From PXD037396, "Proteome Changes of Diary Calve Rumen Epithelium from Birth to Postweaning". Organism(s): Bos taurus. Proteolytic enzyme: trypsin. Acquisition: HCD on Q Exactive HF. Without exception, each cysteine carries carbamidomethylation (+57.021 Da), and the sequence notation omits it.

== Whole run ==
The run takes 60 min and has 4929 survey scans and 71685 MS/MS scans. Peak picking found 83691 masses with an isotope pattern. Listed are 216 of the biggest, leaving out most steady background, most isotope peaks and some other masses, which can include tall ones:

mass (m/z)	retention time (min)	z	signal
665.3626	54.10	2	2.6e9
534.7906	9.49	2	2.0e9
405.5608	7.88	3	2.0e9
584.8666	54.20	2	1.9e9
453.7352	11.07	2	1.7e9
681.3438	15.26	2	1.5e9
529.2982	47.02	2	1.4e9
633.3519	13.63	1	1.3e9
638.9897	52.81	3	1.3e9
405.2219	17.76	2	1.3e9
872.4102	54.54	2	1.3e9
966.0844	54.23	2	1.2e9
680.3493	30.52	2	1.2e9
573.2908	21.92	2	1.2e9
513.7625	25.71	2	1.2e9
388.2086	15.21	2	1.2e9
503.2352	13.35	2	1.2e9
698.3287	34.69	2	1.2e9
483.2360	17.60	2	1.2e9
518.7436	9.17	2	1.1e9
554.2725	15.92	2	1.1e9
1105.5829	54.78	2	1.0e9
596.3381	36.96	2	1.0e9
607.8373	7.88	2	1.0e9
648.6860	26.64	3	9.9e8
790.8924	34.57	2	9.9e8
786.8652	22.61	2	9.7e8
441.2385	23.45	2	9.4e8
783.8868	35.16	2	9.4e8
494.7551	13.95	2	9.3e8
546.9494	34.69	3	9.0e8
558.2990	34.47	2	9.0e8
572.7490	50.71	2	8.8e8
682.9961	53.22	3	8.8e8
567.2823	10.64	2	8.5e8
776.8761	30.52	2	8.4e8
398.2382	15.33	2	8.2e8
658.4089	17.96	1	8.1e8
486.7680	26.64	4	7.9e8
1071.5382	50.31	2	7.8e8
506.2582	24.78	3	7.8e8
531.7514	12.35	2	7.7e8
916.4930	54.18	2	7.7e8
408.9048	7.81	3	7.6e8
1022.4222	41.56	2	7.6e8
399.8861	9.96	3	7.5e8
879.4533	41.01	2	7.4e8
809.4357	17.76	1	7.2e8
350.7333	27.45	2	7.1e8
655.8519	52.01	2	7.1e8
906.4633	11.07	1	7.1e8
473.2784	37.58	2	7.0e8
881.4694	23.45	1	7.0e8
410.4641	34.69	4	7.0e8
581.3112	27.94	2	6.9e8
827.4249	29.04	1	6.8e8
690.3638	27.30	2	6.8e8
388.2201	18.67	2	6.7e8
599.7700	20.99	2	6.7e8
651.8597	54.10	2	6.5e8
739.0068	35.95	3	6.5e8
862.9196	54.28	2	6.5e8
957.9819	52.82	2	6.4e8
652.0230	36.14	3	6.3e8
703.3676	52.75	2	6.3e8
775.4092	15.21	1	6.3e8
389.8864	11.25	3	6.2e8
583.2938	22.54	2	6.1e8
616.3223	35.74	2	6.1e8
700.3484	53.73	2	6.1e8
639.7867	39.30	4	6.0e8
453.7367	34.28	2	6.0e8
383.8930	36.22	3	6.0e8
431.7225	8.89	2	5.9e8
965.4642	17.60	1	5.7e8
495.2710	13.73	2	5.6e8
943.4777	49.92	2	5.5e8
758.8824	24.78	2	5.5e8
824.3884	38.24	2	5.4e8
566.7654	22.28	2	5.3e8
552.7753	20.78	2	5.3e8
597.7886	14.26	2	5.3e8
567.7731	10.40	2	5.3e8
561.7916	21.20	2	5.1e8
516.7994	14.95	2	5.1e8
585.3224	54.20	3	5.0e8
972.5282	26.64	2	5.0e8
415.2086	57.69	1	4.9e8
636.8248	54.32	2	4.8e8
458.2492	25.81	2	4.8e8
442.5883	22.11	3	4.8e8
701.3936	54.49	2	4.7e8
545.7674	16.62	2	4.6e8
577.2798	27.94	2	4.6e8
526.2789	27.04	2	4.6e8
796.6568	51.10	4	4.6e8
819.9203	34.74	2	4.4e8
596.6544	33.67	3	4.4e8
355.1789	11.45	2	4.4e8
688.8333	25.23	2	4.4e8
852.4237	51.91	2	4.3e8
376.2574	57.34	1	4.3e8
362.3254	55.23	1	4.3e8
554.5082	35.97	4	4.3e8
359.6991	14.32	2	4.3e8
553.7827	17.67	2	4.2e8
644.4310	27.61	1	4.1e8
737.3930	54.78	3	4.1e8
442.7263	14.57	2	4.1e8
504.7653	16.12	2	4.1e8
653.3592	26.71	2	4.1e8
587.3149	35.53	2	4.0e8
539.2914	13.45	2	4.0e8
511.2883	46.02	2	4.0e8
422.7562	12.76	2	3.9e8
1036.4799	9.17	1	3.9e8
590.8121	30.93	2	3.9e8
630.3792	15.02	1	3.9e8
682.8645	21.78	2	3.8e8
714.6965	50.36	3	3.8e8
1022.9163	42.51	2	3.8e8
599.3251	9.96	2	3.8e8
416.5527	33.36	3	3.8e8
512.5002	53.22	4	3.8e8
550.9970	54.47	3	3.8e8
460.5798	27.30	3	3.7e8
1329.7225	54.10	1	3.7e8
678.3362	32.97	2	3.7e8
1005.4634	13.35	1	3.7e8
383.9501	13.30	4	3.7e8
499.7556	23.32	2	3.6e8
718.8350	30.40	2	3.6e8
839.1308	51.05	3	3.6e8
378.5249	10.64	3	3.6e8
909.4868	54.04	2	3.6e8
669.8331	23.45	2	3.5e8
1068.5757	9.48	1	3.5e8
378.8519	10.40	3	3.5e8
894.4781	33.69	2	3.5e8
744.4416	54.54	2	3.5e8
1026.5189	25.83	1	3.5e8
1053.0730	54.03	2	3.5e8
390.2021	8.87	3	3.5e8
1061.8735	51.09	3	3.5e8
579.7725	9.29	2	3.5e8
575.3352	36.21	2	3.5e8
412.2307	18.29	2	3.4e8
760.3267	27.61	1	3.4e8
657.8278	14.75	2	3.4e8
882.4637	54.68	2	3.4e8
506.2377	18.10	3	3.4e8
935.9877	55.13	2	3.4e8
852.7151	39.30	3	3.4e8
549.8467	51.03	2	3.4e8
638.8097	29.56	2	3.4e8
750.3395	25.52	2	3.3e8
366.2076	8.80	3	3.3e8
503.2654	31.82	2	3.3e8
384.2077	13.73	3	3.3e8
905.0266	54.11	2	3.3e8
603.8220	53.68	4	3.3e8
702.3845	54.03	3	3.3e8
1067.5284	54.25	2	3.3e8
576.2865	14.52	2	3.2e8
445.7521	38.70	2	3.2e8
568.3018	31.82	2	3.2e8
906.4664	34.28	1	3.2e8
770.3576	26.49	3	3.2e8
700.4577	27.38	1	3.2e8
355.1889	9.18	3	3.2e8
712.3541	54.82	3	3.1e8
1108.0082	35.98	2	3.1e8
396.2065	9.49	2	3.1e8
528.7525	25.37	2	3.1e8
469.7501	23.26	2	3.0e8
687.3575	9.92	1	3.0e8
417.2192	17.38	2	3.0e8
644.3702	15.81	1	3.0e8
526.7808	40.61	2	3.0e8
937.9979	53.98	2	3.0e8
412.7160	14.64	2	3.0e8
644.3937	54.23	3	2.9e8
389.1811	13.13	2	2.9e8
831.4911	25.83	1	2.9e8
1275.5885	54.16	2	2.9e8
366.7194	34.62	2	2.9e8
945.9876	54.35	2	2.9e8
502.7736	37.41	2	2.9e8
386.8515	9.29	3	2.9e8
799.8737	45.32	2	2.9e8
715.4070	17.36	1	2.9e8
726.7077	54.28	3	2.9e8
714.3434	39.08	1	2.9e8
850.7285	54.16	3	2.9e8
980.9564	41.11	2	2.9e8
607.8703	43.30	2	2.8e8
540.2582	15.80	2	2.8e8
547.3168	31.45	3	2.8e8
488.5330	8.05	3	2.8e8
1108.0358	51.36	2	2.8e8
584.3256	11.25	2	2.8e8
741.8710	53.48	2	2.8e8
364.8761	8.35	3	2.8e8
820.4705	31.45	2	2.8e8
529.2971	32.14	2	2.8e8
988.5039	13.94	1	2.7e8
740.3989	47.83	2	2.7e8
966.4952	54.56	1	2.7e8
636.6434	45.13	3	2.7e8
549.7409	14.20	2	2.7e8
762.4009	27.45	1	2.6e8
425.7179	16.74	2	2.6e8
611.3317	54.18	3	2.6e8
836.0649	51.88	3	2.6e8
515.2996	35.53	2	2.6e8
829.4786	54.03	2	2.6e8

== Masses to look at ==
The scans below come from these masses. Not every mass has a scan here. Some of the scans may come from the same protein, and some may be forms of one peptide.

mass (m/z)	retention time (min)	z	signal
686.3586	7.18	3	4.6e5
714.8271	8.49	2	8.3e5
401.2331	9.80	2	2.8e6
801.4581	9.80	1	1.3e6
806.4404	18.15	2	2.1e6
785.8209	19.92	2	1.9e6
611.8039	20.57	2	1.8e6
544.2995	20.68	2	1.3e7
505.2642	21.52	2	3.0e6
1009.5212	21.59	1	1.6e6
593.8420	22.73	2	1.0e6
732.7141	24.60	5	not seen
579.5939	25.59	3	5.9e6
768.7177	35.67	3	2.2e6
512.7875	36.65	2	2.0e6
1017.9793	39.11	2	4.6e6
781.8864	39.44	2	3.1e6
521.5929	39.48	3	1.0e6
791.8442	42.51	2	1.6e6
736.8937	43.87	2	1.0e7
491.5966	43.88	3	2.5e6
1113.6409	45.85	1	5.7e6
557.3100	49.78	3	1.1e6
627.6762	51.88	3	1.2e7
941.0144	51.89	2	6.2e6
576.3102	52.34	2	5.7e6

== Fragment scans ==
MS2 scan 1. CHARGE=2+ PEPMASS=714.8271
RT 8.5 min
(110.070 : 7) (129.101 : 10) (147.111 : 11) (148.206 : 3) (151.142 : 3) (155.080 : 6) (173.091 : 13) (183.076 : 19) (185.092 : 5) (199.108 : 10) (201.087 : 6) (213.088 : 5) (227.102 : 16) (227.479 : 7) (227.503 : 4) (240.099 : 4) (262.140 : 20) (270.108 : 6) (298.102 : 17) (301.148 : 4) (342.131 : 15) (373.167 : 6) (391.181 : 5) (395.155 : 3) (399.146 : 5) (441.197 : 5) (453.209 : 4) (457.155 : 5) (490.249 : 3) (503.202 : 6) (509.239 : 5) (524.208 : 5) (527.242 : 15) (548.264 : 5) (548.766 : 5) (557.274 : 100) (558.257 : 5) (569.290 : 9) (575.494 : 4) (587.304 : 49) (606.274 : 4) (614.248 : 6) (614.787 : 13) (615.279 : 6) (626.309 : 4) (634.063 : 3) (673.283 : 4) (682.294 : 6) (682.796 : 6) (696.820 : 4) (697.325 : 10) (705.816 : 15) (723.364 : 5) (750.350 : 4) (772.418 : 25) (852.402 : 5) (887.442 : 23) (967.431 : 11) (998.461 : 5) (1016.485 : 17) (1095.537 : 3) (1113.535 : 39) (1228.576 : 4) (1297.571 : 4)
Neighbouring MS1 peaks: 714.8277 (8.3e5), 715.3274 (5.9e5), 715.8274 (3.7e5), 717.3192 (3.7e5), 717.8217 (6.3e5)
Fragment annotation: 557.27 y10^2, 587.30 y5, 1113.54 y10, 772.42 y7, 887.44 y8, 262.14 y2, 183.08 b2-18, 1016.49 y9, 298.10 b3-18, 227.10 internal PE, 527.24 internal PEDGK, 342.13 internal DPE, 705.82 precursor-18^2, 614.79 y11^2, 173.09 a2, 147.11 y1, 129.10 y1-18, 199.11 internal PE-28, 569.29 y5-18, 373.17 y3-18, 201.09 b2, 441.20 internal PVED, 457.16 internal DPED, 548.77 y10-17^2, 213.09 internal DP, 391.18 y3, 185.09 internal DP-28, 998.46 y9-18, 548.26 y10-18^2, 606.27 y11-17^2, 301.15 internal DGK, 1228.58 y11, 1095.54 y10-18, 490.25 y4, 395.16 b4-18
Suggested sequence: EADPEDGKPVEDK
Certainty: 0.99
Alternative assignments: -
From: Calpastatin (Q9XSX1)

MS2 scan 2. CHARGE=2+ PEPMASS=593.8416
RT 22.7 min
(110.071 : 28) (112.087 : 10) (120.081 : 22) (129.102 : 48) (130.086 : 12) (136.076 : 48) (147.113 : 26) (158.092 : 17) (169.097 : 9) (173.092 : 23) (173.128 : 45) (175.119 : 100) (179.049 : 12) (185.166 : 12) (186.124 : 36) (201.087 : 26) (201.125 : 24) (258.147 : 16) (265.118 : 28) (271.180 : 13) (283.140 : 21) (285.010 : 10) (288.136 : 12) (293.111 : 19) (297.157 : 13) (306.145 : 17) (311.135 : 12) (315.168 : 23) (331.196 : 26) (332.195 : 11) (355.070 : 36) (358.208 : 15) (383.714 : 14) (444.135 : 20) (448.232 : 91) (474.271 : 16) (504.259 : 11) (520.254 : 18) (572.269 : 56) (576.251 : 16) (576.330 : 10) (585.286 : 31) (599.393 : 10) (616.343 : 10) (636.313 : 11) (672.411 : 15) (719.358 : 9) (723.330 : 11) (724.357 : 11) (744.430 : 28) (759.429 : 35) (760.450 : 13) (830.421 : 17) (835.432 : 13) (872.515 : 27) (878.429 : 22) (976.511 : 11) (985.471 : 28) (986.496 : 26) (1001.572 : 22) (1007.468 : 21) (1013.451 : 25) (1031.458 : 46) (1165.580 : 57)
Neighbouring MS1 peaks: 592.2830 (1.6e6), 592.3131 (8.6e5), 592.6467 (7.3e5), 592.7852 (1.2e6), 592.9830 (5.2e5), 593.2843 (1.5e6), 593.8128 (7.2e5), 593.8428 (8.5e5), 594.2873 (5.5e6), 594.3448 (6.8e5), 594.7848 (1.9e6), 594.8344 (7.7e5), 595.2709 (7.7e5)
Fragment annotation: 129.10 y1-18, 186.12 b2, 759.43 y8, 872.52 y9, 147.11 y1, 315.17 b3, 1001.57 y10, 672.41 y7, 297.16 b3-18, 130.09 y1-17, 169.10 b2-17
Suggested sequence: GKELSGLGNALK
Certainty: 0.90
Alternative assignments: -
From: Very long-chain specific acyl-CoA dehydrogenase, mitochondrial (ACADVL, P48818)

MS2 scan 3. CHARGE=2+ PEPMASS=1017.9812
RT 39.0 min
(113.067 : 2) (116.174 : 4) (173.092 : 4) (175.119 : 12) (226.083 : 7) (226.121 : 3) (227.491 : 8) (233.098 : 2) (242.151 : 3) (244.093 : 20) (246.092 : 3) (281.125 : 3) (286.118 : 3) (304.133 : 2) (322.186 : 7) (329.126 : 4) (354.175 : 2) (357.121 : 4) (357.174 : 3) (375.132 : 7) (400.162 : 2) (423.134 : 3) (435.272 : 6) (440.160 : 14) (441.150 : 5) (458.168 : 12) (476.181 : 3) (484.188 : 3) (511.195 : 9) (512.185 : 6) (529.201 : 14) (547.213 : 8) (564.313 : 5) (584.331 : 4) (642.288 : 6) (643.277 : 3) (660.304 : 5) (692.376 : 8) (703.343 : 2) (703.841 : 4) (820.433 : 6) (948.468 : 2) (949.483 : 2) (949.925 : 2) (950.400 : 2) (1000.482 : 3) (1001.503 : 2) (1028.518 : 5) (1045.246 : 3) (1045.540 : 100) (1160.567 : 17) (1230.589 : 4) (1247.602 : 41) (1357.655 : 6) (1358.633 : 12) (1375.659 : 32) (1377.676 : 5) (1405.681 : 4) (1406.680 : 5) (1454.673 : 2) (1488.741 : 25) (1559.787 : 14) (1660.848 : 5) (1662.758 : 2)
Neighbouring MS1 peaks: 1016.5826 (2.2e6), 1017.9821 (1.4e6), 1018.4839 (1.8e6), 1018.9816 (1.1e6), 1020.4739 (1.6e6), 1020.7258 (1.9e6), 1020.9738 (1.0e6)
Fragment annotation: 1045.54 y8, 1247.60 y10, 1375.66 y11, 1488.74 y12, 244.09 b2, 1160.57 y9, 529.20 b5-18, 1559.79 y13, 175.12 y1, 458.17 b4-18, 1358.63 y11-17, 547.21 b5, 692.38 y5, 322.19 y2, 226.08 b2-18, 375.13 b3, 820.43 y6, 435.27 y3, 1357.66 y11-18, 642.29 b6-18, 564.31 y4, 1660.85 y14, 660.30 b6, 1028.52 y8-17, 357.12 b3-18, 173.09 internal TA, 1230.59 y10-17, 476.18 b4, 643.28 b6-17, 246.09 internal NM, 242.15 internal LQ, 233.10 internal MT, 304.13 internal MTA, 354.18 internal PQQ
Suggested sequence: ENMTALQSDPQQQELFR
Certainty: 0.99
Alternative assignments: -
From: Very long-chain specific acyl-CoA dehydrogenase, mitochondrial (ACADVL, P48818)

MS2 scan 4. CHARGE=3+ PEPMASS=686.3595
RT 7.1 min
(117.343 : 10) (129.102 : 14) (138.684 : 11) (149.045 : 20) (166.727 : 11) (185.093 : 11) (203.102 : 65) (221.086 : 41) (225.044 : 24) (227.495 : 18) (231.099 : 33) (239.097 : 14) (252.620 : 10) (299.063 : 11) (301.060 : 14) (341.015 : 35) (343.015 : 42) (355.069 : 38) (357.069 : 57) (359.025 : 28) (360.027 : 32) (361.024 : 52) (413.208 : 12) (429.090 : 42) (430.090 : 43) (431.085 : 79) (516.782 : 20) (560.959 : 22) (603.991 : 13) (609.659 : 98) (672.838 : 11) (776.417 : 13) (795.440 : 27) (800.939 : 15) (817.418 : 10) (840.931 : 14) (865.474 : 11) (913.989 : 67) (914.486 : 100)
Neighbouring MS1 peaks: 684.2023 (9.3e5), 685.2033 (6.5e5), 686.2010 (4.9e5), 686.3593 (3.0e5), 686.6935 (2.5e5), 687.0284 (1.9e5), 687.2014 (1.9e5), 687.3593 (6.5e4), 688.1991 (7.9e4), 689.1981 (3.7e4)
Fragment annotation: 914.49 y16^2 13C, 609.66 y16^3, 913.99 y16^2, 203.10 a2, 231.10 b2, 516.78 y9^2, 800.94 y14^2, 129.10 y1-18, 865.47 y15^2, 672.84 y12^2, 817.42 y7
Suggested sequence: TEPEKKPQSSKPSVVHEK and a sodium ion in place of a proton (+21.982 Da), position not fixed by the fragments
Certainty: 0.40
Alternative assignments: -
From: Calpastatin (Q9XSX1), if the peptide is right

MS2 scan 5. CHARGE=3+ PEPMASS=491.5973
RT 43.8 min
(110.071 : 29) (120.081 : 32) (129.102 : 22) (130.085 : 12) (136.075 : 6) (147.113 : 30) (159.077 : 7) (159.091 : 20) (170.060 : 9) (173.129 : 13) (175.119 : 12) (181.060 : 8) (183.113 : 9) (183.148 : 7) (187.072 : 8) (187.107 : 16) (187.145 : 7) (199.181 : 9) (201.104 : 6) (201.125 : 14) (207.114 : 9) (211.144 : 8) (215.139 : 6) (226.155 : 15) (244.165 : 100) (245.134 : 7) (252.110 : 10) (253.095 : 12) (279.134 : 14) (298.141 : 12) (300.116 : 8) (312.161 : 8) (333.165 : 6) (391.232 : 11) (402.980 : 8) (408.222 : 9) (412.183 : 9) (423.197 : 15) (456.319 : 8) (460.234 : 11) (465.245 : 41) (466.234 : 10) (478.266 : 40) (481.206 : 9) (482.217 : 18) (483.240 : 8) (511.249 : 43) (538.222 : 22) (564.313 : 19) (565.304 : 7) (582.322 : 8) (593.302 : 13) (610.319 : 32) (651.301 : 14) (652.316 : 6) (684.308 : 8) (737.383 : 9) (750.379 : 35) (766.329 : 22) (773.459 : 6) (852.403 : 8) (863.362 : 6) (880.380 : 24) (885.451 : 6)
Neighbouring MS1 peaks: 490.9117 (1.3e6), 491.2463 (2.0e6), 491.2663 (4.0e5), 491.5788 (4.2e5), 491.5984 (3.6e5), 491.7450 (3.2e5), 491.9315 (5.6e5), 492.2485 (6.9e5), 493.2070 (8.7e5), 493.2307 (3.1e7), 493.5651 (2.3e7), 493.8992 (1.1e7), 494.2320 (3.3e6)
Fragment annotation: 511.25 b5, 465.25 y5, 750.38 y8, 120.08 F immonium, 610.32 b6, 147.11 y1, 129.10 y1-18, 564.31 y6, 130.09 y1-17, 298.14 internal PAE, 408.22 y4, 412.18 internal PAEN, 582.32 a6
Suggested sequence: VPAENVLGEVGGGFK
Certainty: 0.99
Alternative assignments: -
From: Very long-chain specific acyl-CoA dehydrogenase, mitochondrial (ACADVL, P48818)

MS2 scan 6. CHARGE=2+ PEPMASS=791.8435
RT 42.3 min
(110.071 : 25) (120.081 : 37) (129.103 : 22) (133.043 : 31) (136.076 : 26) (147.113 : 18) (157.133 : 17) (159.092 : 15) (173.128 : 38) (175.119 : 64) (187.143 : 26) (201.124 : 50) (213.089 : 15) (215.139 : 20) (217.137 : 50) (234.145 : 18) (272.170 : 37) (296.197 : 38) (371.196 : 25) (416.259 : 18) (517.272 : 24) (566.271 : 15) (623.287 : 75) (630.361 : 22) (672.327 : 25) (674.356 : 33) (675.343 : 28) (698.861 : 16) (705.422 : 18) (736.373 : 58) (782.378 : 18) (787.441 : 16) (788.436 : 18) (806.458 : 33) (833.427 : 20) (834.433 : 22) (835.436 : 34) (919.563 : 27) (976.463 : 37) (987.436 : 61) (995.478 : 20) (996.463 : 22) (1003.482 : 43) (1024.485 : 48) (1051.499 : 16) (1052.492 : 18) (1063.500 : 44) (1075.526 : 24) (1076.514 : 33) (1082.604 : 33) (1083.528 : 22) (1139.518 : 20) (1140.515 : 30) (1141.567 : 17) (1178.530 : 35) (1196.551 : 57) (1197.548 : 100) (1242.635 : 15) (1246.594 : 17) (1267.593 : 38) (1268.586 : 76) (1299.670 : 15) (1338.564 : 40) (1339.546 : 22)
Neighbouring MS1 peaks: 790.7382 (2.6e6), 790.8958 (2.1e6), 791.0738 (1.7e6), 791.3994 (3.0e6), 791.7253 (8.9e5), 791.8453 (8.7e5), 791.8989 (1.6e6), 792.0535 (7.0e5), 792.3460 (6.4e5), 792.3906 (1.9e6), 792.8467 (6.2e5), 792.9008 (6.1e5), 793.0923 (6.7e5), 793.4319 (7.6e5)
Fragment annotation: 175.12 y1, 217.14 a2, 1063.50 y9, 1338.56 y11, 976.46 y8, 1178.53 y10, 133.04 C(cam) immonium, 517.27 y5, 630.36 y6, 159.09 W immonium
Suggested sequence: MLCDSWCIEAAAR
Certainty: 0.99
Alternative assignments: -
From: Very long-chain specific acyl-CoA dehydrogenase, mitochondrial (ACADVL, P48818)
Probably mixed in: ISIAGGSCVIGGGYGGR [z=2] - 201.12 b2, 566.27 y6, 623.29 y7, 736.37 y8, 995.48 y10, 1196.55 y13, 1267.59 y14

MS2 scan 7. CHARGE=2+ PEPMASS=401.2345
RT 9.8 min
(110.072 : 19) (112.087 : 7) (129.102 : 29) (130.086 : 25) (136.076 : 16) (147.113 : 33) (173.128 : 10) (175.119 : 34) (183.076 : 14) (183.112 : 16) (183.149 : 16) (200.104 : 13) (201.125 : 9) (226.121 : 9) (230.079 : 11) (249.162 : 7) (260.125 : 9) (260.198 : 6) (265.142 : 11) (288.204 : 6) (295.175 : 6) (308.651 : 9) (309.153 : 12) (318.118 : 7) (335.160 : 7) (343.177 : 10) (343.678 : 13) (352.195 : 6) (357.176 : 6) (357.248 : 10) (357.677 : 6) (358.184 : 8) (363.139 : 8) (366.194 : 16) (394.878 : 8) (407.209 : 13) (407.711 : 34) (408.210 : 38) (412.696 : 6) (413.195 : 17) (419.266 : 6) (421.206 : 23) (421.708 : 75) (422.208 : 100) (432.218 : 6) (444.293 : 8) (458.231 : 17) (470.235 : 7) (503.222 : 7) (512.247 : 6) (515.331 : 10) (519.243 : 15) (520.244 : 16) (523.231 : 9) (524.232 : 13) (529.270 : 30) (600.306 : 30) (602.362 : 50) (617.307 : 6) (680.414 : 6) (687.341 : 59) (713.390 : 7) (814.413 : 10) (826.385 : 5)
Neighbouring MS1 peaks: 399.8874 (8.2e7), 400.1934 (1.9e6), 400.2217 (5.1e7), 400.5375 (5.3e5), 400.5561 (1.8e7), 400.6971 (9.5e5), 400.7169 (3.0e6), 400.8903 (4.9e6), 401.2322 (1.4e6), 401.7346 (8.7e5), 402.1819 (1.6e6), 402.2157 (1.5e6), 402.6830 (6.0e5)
Fragment annotation: 602.36 y6, 175.12 y1, 183.08 b2-17, 200.10 b2, 515.33 y5, 444.29 y4, 713.39 y7-17, 112.09 R-17 immonium, 288.20 y2
Suggested sequence: AQSAGVIR
Certainty: 0.90
Alternative assignments: -
From: Calpastatin (Q9XSX1)

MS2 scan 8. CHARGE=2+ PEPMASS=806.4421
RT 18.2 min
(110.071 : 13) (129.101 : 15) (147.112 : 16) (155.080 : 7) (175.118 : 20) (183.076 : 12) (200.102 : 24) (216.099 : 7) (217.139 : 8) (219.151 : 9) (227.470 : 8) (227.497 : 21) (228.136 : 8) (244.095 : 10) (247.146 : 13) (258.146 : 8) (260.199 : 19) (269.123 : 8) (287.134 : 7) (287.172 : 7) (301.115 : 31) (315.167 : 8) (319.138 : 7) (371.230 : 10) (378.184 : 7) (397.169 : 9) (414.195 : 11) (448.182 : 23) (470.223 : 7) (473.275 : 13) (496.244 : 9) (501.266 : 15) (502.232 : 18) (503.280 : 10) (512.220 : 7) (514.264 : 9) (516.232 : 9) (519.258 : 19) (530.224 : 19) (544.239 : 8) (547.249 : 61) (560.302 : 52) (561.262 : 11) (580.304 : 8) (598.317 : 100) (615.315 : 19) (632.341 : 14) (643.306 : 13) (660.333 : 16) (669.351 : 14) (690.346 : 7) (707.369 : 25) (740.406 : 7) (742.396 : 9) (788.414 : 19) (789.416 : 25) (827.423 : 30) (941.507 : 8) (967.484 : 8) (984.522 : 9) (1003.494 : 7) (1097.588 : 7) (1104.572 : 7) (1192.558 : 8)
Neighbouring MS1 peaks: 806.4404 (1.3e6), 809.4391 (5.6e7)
Fragment annotation: 598.32 y5, 827.42 y8, 200.10 b2, 147.11 y1, 501.27 y4, 129.10 y1-18, 669.35 y6, 183.08 b2-17, 496.24 b6-18, 514.26 b6, 941.51 b10, 580.30 y5-18, 269.12 b3-18, 315.17 internal SAGV, 258.15 y2-18, 216.10 internal SAG, 287.13 b3
Suggested sequence: AQSAGVIRSAAPPQEK selected as M+2
Certainty: 0.99
Alternative assignments: -
From: Calpastatin (Q9XSX1)

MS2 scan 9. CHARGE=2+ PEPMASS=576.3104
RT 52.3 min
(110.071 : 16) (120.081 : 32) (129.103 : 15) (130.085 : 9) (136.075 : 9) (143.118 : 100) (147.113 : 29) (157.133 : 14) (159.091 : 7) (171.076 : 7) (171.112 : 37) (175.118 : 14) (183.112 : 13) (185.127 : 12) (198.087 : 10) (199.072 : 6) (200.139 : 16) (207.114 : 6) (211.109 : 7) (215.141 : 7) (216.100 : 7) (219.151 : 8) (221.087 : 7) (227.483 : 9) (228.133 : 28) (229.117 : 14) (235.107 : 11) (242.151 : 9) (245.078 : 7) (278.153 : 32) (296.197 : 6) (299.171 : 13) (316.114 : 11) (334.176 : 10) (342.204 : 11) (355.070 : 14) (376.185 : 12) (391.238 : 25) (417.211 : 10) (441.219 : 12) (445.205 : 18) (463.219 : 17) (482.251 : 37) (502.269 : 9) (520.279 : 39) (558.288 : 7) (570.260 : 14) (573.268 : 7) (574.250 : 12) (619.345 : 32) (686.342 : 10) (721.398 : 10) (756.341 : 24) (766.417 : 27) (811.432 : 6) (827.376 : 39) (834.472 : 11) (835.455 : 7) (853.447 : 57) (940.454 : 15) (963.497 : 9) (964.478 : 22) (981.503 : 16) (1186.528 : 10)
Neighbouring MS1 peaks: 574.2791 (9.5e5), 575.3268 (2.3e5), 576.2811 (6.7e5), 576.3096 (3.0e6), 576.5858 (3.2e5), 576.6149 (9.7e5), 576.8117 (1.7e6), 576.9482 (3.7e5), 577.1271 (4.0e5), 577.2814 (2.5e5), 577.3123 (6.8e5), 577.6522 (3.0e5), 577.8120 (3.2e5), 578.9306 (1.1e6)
Fragment annotation: 143.12 a2, 853.45 y7, 520.28 y4, 482.25 y8-18^2, 171.11 b2, 278.15 y2, 120.08 F immonium, 619.35 y5, 147.11 y1, 766.42 y6, 391.24 y3, 964.48 y8-17, 463.22 internal SFVE, 981.50 y8, 129.10 y1-18, 229.12 internal VE, 299.17 b3, 376.19 internal FVE, 342.20 internal VEL, 235.11 internal SF, 334.18 internal SFV, 130.09 y1-17, 242.15 internal LQ, 963.50 y8-18, 502.27 y4-18, 211.11 internal VE-18, 207.11 internal SF-28
Suggested sequence: GLQSFVELMK
Certainty: 0.99
Alternative assignments: -
From: Keratin, type II cytoskeletal 80 (KRT80, A0JND2) (or a close relative)

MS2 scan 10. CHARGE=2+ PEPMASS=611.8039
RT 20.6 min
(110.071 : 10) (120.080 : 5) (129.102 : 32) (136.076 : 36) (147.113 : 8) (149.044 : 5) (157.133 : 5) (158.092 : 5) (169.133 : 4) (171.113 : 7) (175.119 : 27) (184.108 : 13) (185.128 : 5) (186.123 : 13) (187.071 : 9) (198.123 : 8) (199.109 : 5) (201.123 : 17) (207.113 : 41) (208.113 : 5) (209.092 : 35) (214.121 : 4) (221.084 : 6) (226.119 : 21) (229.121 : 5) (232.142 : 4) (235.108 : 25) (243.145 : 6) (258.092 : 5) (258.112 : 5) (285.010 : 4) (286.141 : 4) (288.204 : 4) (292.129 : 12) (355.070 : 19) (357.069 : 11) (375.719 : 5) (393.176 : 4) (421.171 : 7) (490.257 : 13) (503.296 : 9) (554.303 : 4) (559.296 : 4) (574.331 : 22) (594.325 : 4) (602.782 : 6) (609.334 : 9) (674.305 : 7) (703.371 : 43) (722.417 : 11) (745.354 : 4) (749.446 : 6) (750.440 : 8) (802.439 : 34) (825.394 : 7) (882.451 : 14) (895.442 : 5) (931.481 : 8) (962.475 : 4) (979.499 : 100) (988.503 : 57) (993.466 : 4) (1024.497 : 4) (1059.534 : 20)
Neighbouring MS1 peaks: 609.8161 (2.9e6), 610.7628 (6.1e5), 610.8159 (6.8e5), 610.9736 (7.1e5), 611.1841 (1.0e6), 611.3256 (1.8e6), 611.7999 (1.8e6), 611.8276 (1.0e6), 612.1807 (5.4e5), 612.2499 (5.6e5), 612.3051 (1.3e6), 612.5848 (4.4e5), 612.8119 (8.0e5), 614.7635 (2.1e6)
Fragment annotation: 988.50 y9, 703.37 y6, 207.11 a2, 136.08 Y immonium, 802.44 y7, 175.12 y1, 235.11 b2, 574.33 y5, 1059.53 y10, 292.13 b3, 503.30 y4, 187.07 internal GE, 931.48 y8, 421.17 b4, 158.09 y1-17, 393.18 a4, 288.20 y2, 286.14 internal GEV
Suggested sequence: YAGEVEASQLR
Certainty: 0.99
Alternative assignments: -
From: Transmembrane protein 40 (TMEM40, G3X8F9)

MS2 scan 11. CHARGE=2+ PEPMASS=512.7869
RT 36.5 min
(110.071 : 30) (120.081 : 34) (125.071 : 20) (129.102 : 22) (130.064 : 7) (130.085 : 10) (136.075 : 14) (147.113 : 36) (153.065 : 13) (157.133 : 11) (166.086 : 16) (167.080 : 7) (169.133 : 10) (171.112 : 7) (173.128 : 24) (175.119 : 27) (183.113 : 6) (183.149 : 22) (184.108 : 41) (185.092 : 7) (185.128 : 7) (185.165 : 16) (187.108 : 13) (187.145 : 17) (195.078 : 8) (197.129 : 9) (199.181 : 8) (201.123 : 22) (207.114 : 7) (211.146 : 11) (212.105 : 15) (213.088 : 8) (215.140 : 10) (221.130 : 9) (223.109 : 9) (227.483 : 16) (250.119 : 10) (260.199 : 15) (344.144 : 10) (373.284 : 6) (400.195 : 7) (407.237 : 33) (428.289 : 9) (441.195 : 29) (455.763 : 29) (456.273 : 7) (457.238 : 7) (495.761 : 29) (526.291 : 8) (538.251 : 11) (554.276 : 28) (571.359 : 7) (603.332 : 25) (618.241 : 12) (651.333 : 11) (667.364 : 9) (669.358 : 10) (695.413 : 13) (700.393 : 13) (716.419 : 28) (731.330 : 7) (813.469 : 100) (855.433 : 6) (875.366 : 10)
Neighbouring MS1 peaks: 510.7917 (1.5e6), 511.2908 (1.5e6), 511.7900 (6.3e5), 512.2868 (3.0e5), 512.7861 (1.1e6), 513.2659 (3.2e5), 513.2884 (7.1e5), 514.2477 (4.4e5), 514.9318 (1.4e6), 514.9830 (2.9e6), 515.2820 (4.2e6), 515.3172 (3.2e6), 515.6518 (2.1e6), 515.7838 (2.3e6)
Fragment annotation: 813.47 y7, 184.11 a2, 147.11 y1, 407.24 y7^2, 441.20 internal PIDD, 455.76 y8^2, 716.42 y6, 603.33 y5, 129.10 y1-18, 212.11 b2, 260.20 y2, 538.25 internal PPIDD, 651.33 internal PPIDDL, 344.14 internal IDD, 130.09 y1-17, 667.36 internal PIDDLI, 195.08 b2-17, 373.28 y3
Suggested sequence: NPPIDDLIK
Certainty: 0.99
Alternative assignments: -
From: Importin subunit alpha (KPNA4, A0AAA9SI49)

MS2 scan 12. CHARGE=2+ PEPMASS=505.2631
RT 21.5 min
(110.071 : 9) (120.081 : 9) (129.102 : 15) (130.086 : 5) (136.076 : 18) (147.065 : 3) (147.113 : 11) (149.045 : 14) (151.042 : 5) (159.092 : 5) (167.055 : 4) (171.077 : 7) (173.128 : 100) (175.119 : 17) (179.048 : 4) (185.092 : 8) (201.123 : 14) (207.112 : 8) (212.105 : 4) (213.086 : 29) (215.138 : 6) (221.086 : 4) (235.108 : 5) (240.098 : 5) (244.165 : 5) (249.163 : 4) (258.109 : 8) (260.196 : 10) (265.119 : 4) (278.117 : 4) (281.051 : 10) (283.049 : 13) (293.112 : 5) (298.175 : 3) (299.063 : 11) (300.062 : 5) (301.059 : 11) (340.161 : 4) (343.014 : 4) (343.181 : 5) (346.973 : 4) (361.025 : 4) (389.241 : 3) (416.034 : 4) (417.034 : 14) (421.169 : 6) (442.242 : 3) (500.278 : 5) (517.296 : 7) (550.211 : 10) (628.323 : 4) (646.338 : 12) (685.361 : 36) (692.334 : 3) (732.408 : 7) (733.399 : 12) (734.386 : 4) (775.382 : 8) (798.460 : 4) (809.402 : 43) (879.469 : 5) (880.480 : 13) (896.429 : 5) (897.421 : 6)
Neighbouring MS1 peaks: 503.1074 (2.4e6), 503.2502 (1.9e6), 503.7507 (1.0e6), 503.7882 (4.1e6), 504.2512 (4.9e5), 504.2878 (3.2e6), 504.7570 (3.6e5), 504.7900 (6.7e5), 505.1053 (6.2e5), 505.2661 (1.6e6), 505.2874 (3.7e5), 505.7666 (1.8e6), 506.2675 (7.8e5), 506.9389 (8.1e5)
Fragment annotation: 173.13 a2, 809.40 y6, 136.08 Y immonium, 129.10 y1-18, 201.12 b2, 646.34 y5, 147.11 y1, 260.20 y2, 550.21 internal YEQE, 517.30 y4, 421.17 internal YEQ, 130.09 y1-17, 628.32 y5-18, 389.24 y3
Suggested sequence: SIYEQELK
Certainty: 0.99
Alternative assignments: -
From: Keratin, type II cytoskeletal 80 (KRT80, A0JND2) (or a close relative)

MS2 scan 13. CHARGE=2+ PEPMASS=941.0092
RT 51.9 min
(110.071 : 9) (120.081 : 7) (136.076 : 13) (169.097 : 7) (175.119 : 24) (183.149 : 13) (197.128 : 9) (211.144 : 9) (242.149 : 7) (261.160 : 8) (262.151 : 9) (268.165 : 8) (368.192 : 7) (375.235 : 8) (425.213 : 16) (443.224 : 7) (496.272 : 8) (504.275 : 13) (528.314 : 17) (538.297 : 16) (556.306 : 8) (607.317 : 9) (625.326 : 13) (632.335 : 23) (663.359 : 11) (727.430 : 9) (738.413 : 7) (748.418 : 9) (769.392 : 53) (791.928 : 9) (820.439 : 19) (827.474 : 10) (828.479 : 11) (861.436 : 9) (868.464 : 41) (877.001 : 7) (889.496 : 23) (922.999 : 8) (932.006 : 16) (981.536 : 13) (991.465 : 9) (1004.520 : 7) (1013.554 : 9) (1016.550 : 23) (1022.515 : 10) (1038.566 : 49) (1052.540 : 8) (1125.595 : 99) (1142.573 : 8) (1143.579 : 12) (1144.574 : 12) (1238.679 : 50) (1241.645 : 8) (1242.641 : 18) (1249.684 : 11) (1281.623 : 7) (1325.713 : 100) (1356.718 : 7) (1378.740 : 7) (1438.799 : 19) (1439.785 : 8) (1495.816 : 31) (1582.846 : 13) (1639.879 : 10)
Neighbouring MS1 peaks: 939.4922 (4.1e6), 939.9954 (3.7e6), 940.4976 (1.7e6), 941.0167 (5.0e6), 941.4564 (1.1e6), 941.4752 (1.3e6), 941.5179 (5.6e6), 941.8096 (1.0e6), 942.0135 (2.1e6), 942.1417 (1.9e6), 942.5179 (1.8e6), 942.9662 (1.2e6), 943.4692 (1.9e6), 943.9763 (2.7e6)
Fragment annotation: 1325.71 y12, 1125.60 y10, 769.39 y6, 1238.68 y11, 1038.57 y9, 868.46 y7, 1495.82 y14, 175.12 y1, 632.34 y5, 1438.80 y13, 820.44 y16^2, 528.31 a7, 932.01 precursor-18^2, 538.30 b7-18, 425.21 b6-18, 981.54 y8, 1582.85 y15, 625.33 b8-18, 504.28 y4, 1249.68 b14, 663.36 y12^2, 1639.88 y16, 748.42 y14^2, 1013.55 b12, 791.93 y15^2, 110.07 H immonium, 262.15 y2, 375.24 y3, 556.31 b7, 242.15 b3, 368.19 b5-18, 443.22 b6, 738.41 b9-18
Suggested sequence: AGLGSGLSLSGIVHQELSR
Certainty: 0.99
Alternative assignments: -
From: Very long-chain specific acyl-CoA dehydrogenase, mitochondrial (ACADVL, P48818)

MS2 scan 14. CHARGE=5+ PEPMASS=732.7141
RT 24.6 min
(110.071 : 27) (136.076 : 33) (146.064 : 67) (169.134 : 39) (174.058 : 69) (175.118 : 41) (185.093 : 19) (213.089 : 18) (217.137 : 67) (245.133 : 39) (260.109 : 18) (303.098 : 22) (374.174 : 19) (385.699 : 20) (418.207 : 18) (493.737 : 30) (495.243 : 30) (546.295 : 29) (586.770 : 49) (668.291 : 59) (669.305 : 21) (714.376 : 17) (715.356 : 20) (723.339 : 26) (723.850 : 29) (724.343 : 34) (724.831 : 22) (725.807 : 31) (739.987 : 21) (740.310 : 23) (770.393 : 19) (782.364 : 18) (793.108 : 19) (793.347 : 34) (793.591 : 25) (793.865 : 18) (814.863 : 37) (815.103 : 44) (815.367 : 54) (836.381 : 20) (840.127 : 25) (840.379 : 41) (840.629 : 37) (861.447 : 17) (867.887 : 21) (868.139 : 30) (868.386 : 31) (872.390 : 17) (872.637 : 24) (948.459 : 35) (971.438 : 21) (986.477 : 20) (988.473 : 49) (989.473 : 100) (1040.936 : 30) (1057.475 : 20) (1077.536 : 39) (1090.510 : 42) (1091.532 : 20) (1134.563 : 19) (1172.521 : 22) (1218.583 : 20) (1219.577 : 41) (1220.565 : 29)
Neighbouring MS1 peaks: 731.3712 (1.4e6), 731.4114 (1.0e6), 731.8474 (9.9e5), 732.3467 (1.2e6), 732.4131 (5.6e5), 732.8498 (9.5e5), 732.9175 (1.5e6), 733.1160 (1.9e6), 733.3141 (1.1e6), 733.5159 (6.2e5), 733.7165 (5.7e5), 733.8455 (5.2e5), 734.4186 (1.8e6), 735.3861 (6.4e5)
Fragment annotation: 174.06 b1, 146.06 a1, 668.29 y11^2, 586.77 y10^2, 175.12 y1, 136.08 Y immonium, 868.39 y7-17, 725.81 y12^2, 493.74 y8^2, 1040.94 y18^2, 546.30 y4, 110.07 H immonium, 303.10 b2, 1172.52 y10, 739.99 y19^3, 986.48 y8, 385.70 y6^2, 770.39 y6, 418.21 y3, 782.36 y13^2
Suggested sequence: [Acetyl]-METSGSLQDHSQVHGESEDLDYGETDSHKQDR
Certainty: 0.90
Alternative assignments: -
From: Transmembrane protein 40 (TMEM40, G3X8F9)

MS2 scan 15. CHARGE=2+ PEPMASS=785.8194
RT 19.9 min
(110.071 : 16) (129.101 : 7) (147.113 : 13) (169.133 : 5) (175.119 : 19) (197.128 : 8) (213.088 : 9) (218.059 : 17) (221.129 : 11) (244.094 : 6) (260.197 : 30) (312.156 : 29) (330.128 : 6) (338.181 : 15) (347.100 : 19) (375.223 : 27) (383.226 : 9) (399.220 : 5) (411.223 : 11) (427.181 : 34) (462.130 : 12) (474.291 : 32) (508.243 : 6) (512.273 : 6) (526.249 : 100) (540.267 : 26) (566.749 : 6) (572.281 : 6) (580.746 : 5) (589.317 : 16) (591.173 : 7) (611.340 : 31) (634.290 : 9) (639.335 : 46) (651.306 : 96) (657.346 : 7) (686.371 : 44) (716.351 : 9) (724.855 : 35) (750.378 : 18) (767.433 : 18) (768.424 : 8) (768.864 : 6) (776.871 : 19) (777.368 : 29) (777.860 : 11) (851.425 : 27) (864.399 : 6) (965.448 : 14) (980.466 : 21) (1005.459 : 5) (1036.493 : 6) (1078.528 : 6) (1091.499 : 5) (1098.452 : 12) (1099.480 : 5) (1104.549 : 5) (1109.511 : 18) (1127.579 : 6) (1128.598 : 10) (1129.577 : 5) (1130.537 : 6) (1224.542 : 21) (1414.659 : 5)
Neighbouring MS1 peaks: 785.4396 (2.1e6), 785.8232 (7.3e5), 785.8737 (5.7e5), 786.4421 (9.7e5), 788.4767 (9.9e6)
Fragment annotation: 651.31 y5, 851.43 y7, 1224.54 y10, 980.47 y8, 175.12 y1, 347.10 b3, 1109.51 y9, 750.38 y6, 218.06 b2, 338.18 y2, 462.13 b4, 634.29 y5-17, 591.17 b5, 1091.50 y9-18
Suggested sequence: CGEDEETVPSEYR
Certainty: 0.99
Alternative assignments: -
From: Calpastatin (Q9XSX1)

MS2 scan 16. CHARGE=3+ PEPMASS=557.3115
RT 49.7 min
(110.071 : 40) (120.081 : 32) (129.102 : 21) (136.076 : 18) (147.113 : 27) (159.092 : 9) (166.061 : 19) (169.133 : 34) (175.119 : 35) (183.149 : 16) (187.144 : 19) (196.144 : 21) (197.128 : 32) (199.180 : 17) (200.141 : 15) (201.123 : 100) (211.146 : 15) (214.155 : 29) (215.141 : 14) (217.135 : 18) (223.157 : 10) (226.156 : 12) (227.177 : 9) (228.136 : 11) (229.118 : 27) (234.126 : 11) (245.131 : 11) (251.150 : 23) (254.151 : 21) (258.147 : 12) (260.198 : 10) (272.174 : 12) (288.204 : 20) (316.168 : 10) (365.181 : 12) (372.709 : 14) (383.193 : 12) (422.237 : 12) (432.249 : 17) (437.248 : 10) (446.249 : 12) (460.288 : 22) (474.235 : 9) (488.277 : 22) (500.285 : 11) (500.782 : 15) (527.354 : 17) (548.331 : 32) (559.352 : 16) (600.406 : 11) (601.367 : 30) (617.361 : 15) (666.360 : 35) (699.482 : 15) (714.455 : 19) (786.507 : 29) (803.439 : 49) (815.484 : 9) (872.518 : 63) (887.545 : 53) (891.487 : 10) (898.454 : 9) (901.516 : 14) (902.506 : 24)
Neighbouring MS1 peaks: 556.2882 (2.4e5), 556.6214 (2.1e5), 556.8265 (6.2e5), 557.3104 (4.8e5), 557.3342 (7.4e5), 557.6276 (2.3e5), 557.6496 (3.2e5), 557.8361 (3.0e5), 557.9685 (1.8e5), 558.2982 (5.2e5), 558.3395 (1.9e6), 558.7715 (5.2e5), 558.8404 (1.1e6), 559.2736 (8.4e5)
Fragment annotation: 110.07 H immonium, 666.36 y5, 120.08 F immonium, 147.11 y1, 251.15 b2, 129.10 y1-18, 372.71 b7^2, 422.24 y3, 258.15 y2-17, 446.25 b8^2, 223.16 a2, 437.25 b4, 891.49 b8
Suggested sequence: IHSVLHGFIPFFQK
Certainty: 0.99
Alternative assignments: -
From: Transmembrane protein 40 (TMEM40, G3X8F9)

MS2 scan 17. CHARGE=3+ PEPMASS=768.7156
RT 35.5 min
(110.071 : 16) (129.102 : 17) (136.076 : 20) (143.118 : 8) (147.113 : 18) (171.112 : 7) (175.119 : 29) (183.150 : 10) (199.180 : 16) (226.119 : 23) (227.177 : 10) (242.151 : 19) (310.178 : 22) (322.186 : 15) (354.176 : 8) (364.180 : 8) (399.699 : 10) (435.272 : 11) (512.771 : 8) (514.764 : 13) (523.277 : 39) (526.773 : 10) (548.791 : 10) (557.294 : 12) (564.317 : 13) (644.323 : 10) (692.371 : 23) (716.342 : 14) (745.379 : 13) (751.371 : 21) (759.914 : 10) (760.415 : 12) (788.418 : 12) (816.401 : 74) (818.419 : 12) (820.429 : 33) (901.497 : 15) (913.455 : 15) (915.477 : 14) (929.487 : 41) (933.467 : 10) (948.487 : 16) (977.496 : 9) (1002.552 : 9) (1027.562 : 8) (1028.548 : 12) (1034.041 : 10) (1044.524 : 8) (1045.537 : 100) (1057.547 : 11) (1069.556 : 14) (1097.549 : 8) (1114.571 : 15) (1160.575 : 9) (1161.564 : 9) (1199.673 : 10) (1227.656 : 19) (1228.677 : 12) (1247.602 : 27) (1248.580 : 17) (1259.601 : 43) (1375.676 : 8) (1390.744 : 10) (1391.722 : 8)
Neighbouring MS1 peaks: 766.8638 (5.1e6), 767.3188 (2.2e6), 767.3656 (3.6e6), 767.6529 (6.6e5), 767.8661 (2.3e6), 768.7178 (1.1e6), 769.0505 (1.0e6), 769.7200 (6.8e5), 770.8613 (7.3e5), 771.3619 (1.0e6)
Relative to scan 3, the neutral mass is about 269.18 Da heavier. The peaks in common include scan 3's y3, y4, y5, y6, y8, y9, y10 and y11. Moved by the same mass: that scan's b3 to 644.32 (b5 here), b5 to 816.40 (b7 here), b6 to 929.49 (b8 here).
Fragment annotation: 1045.54 y8, 816.40 b7, 1259.60 b11, 929.49 b8, 523.28 y8^2, 820.43 y6, 175.12 y1, 1247.60 y10, 226.12 internal PQ, 692.37 y5, 242.15 internal LQ, 948.49 y7, 322.19 y2, 901.50 a8, 745.38 b6, 564.32 y4, 514.76 y8-17^2, 1057.55 b9, 435.27 y3, 399.70 b7-18^2, 644.32 b5, 1160.58 y9, 364.18 b6-18^2, 354.18 internal PQQ, 1375.68 y11
Suggested sequence: IRENMTALQSDPQQQELFR
Certainty: 0.99
Alternative assignments: -
From: Very long-chain specific acyl-CoA dehydrogenase, mitochondrial (ACADVL, P48818)

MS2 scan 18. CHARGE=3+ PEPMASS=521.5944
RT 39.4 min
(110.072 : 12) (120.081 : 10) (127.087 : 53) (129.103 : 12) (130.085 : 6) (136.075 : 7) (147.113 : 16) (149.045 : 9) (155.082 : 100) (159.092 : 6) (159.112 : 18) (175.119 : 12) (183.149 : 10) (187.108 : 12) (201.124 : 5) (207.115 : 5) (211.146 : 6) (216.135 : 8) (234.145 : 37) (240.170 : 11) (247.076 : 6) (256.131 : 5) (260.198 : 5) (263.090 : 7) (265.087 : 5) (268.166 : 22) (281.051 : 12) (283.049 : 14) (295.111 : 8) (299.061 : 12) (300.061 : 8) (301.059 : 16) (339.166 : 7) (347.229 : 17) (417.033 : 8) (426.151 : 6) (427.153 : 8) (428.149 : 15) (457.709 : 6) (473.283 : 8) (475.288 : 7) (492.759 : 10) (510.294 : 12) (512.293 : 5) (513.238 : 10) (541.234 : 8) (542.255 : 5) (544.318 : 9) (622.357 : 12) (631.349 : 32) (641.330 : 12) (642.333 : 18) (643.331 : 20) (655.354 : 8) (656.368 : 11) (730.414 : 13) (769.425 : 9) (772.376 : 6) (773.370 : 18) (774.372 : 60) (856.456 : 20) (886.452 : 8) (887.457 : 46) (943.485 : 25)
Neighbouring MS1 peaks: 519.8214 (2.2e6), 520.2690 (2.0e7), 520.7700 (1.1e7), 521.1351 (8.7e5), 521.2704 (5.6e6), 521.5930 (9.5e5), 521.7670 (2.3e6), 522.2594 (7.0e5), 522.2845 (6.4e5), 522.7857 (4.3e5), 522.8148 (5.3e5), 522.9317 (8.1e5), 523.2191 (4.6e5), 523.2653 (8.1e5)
Fragment annotation: 631.35 y6, 730.41 y7, 175.12 y1, 544.32 y5, 473.28 y4, 247.08 b2
Suggested sequence: MDMPSATVVSAVQAR
Certainty: 0.90
Alternative assignments: -
From: Keratin, type II cytoskeletal 80 (KRT80, A0JND2) (or a close relative)
Probably mixed in: GPLMMYISK [z=2] - 147.11 y1, 155.08 b2, 234.15 y2, 268.17 b3, 347.23 y3, 510.29 y4, 641.33 y5, 772.38 y6

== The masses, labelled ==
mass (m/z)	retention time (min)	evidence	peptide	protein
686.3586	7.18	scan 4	TEPEKKPQSSKPSVVHEK with a sodium ion in place of a proton (+21.982 Da); the site is not settled (only a guess)	Calpastatin (Q9XSX1), if the peptide is right
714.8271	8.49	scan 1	EADPEDGKPVEDK	Calpastatin (Q9XSX1)
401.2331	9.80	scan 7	AQSAGVIR	Calpastatin (Q9XSX1)
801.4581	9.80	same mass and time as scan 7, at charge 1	AQSAGVIR	Calpastatin (Q9XSX1)
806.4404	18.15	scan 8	AQSAGVIRSAAPPQEK selected as M+2	Calpastatin (Q9XSX1)
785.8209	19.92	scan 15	CGEDEETVPSEYR	Calpastatin (Q9XSX1)
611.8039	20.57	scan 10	YAGEVEASQLR	TMEM40
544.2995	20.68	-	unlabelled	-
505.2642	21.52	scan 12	SIYEQELK	KRT80 (or a close relative)
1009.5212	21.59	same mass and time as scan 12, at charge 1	SIYEQELK	KRT80 (or a close relative)
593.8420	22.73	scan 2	GKELSGLGNALK	ACADVL
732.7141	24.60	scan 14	[Acetyl]-METSGSLQDHSQVHGESEDLDYGETDSHKQDR	TMEM40
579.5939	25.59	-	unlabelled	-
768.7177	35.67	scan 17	IRENMTALQSDPQQQELFR	ACADVL
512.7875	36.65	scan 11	NPPIDDLIK	KPNA4
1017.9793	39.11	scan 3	ENMTALQSDPQQQELFR	ACADVL
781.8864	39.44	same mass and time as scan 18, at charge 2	MDMPSATVVSAVQAR	KRT80 (or a close relative)
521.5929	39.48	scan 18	MDMPSATVVSAVQAR	KRT80 (or a close relative)
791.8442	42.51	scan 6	MLCDSWCIEAAAR	ACADVL
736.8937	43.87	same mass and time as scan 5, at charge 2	VPAENVLGEVGGGFK	ACADVL
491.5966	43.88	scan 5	VPAENVLGEVGGGFK	ACADVL
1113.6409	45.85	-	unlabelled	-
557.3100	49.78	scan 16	IHSVLHGFIPFFQK	TMEM40
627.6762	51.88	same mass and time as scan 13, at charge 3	AGLGSGLSLSGIVHQELSR	ACADVL
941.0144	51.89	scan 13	AGLGSGLSLSGIVHQELSR	ACADVL
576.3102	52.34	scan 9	GLQSFVELMK	KRT80 (or a close relative)

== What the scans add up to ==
- Scans 1, 7, 8 and 15: 4 peptides of Calpastatin (Q9XSX1). These scans cover residues 333-348, 399-411 and 516-528 of its 786 residues. Scan 4 may belong here too.
- Scans 2, 3, 5, 6, 13 and 17: 6 peptides of Very long-chain specific acyl-CoA dehydrogenase, mitochondrial (ACADVL, P48818). These scans cover residues 317-331, 481-492, 513-531 and 601-632 of its 655 residues.
- Scans 9, 12 and 18: 3 peptides of Keratin, type II cytoskeletal 80 (KRT80, A0JND2). These scans cover residues 208-225 and 394-408 of its 422 residues.
- Scans 10, 14 and 16: 3 peptides of Transmembrane protein 40 (TMEM40, G3X8F9). These scans cover residues 1-32, 141-151 and 211-224 of its 234 residues.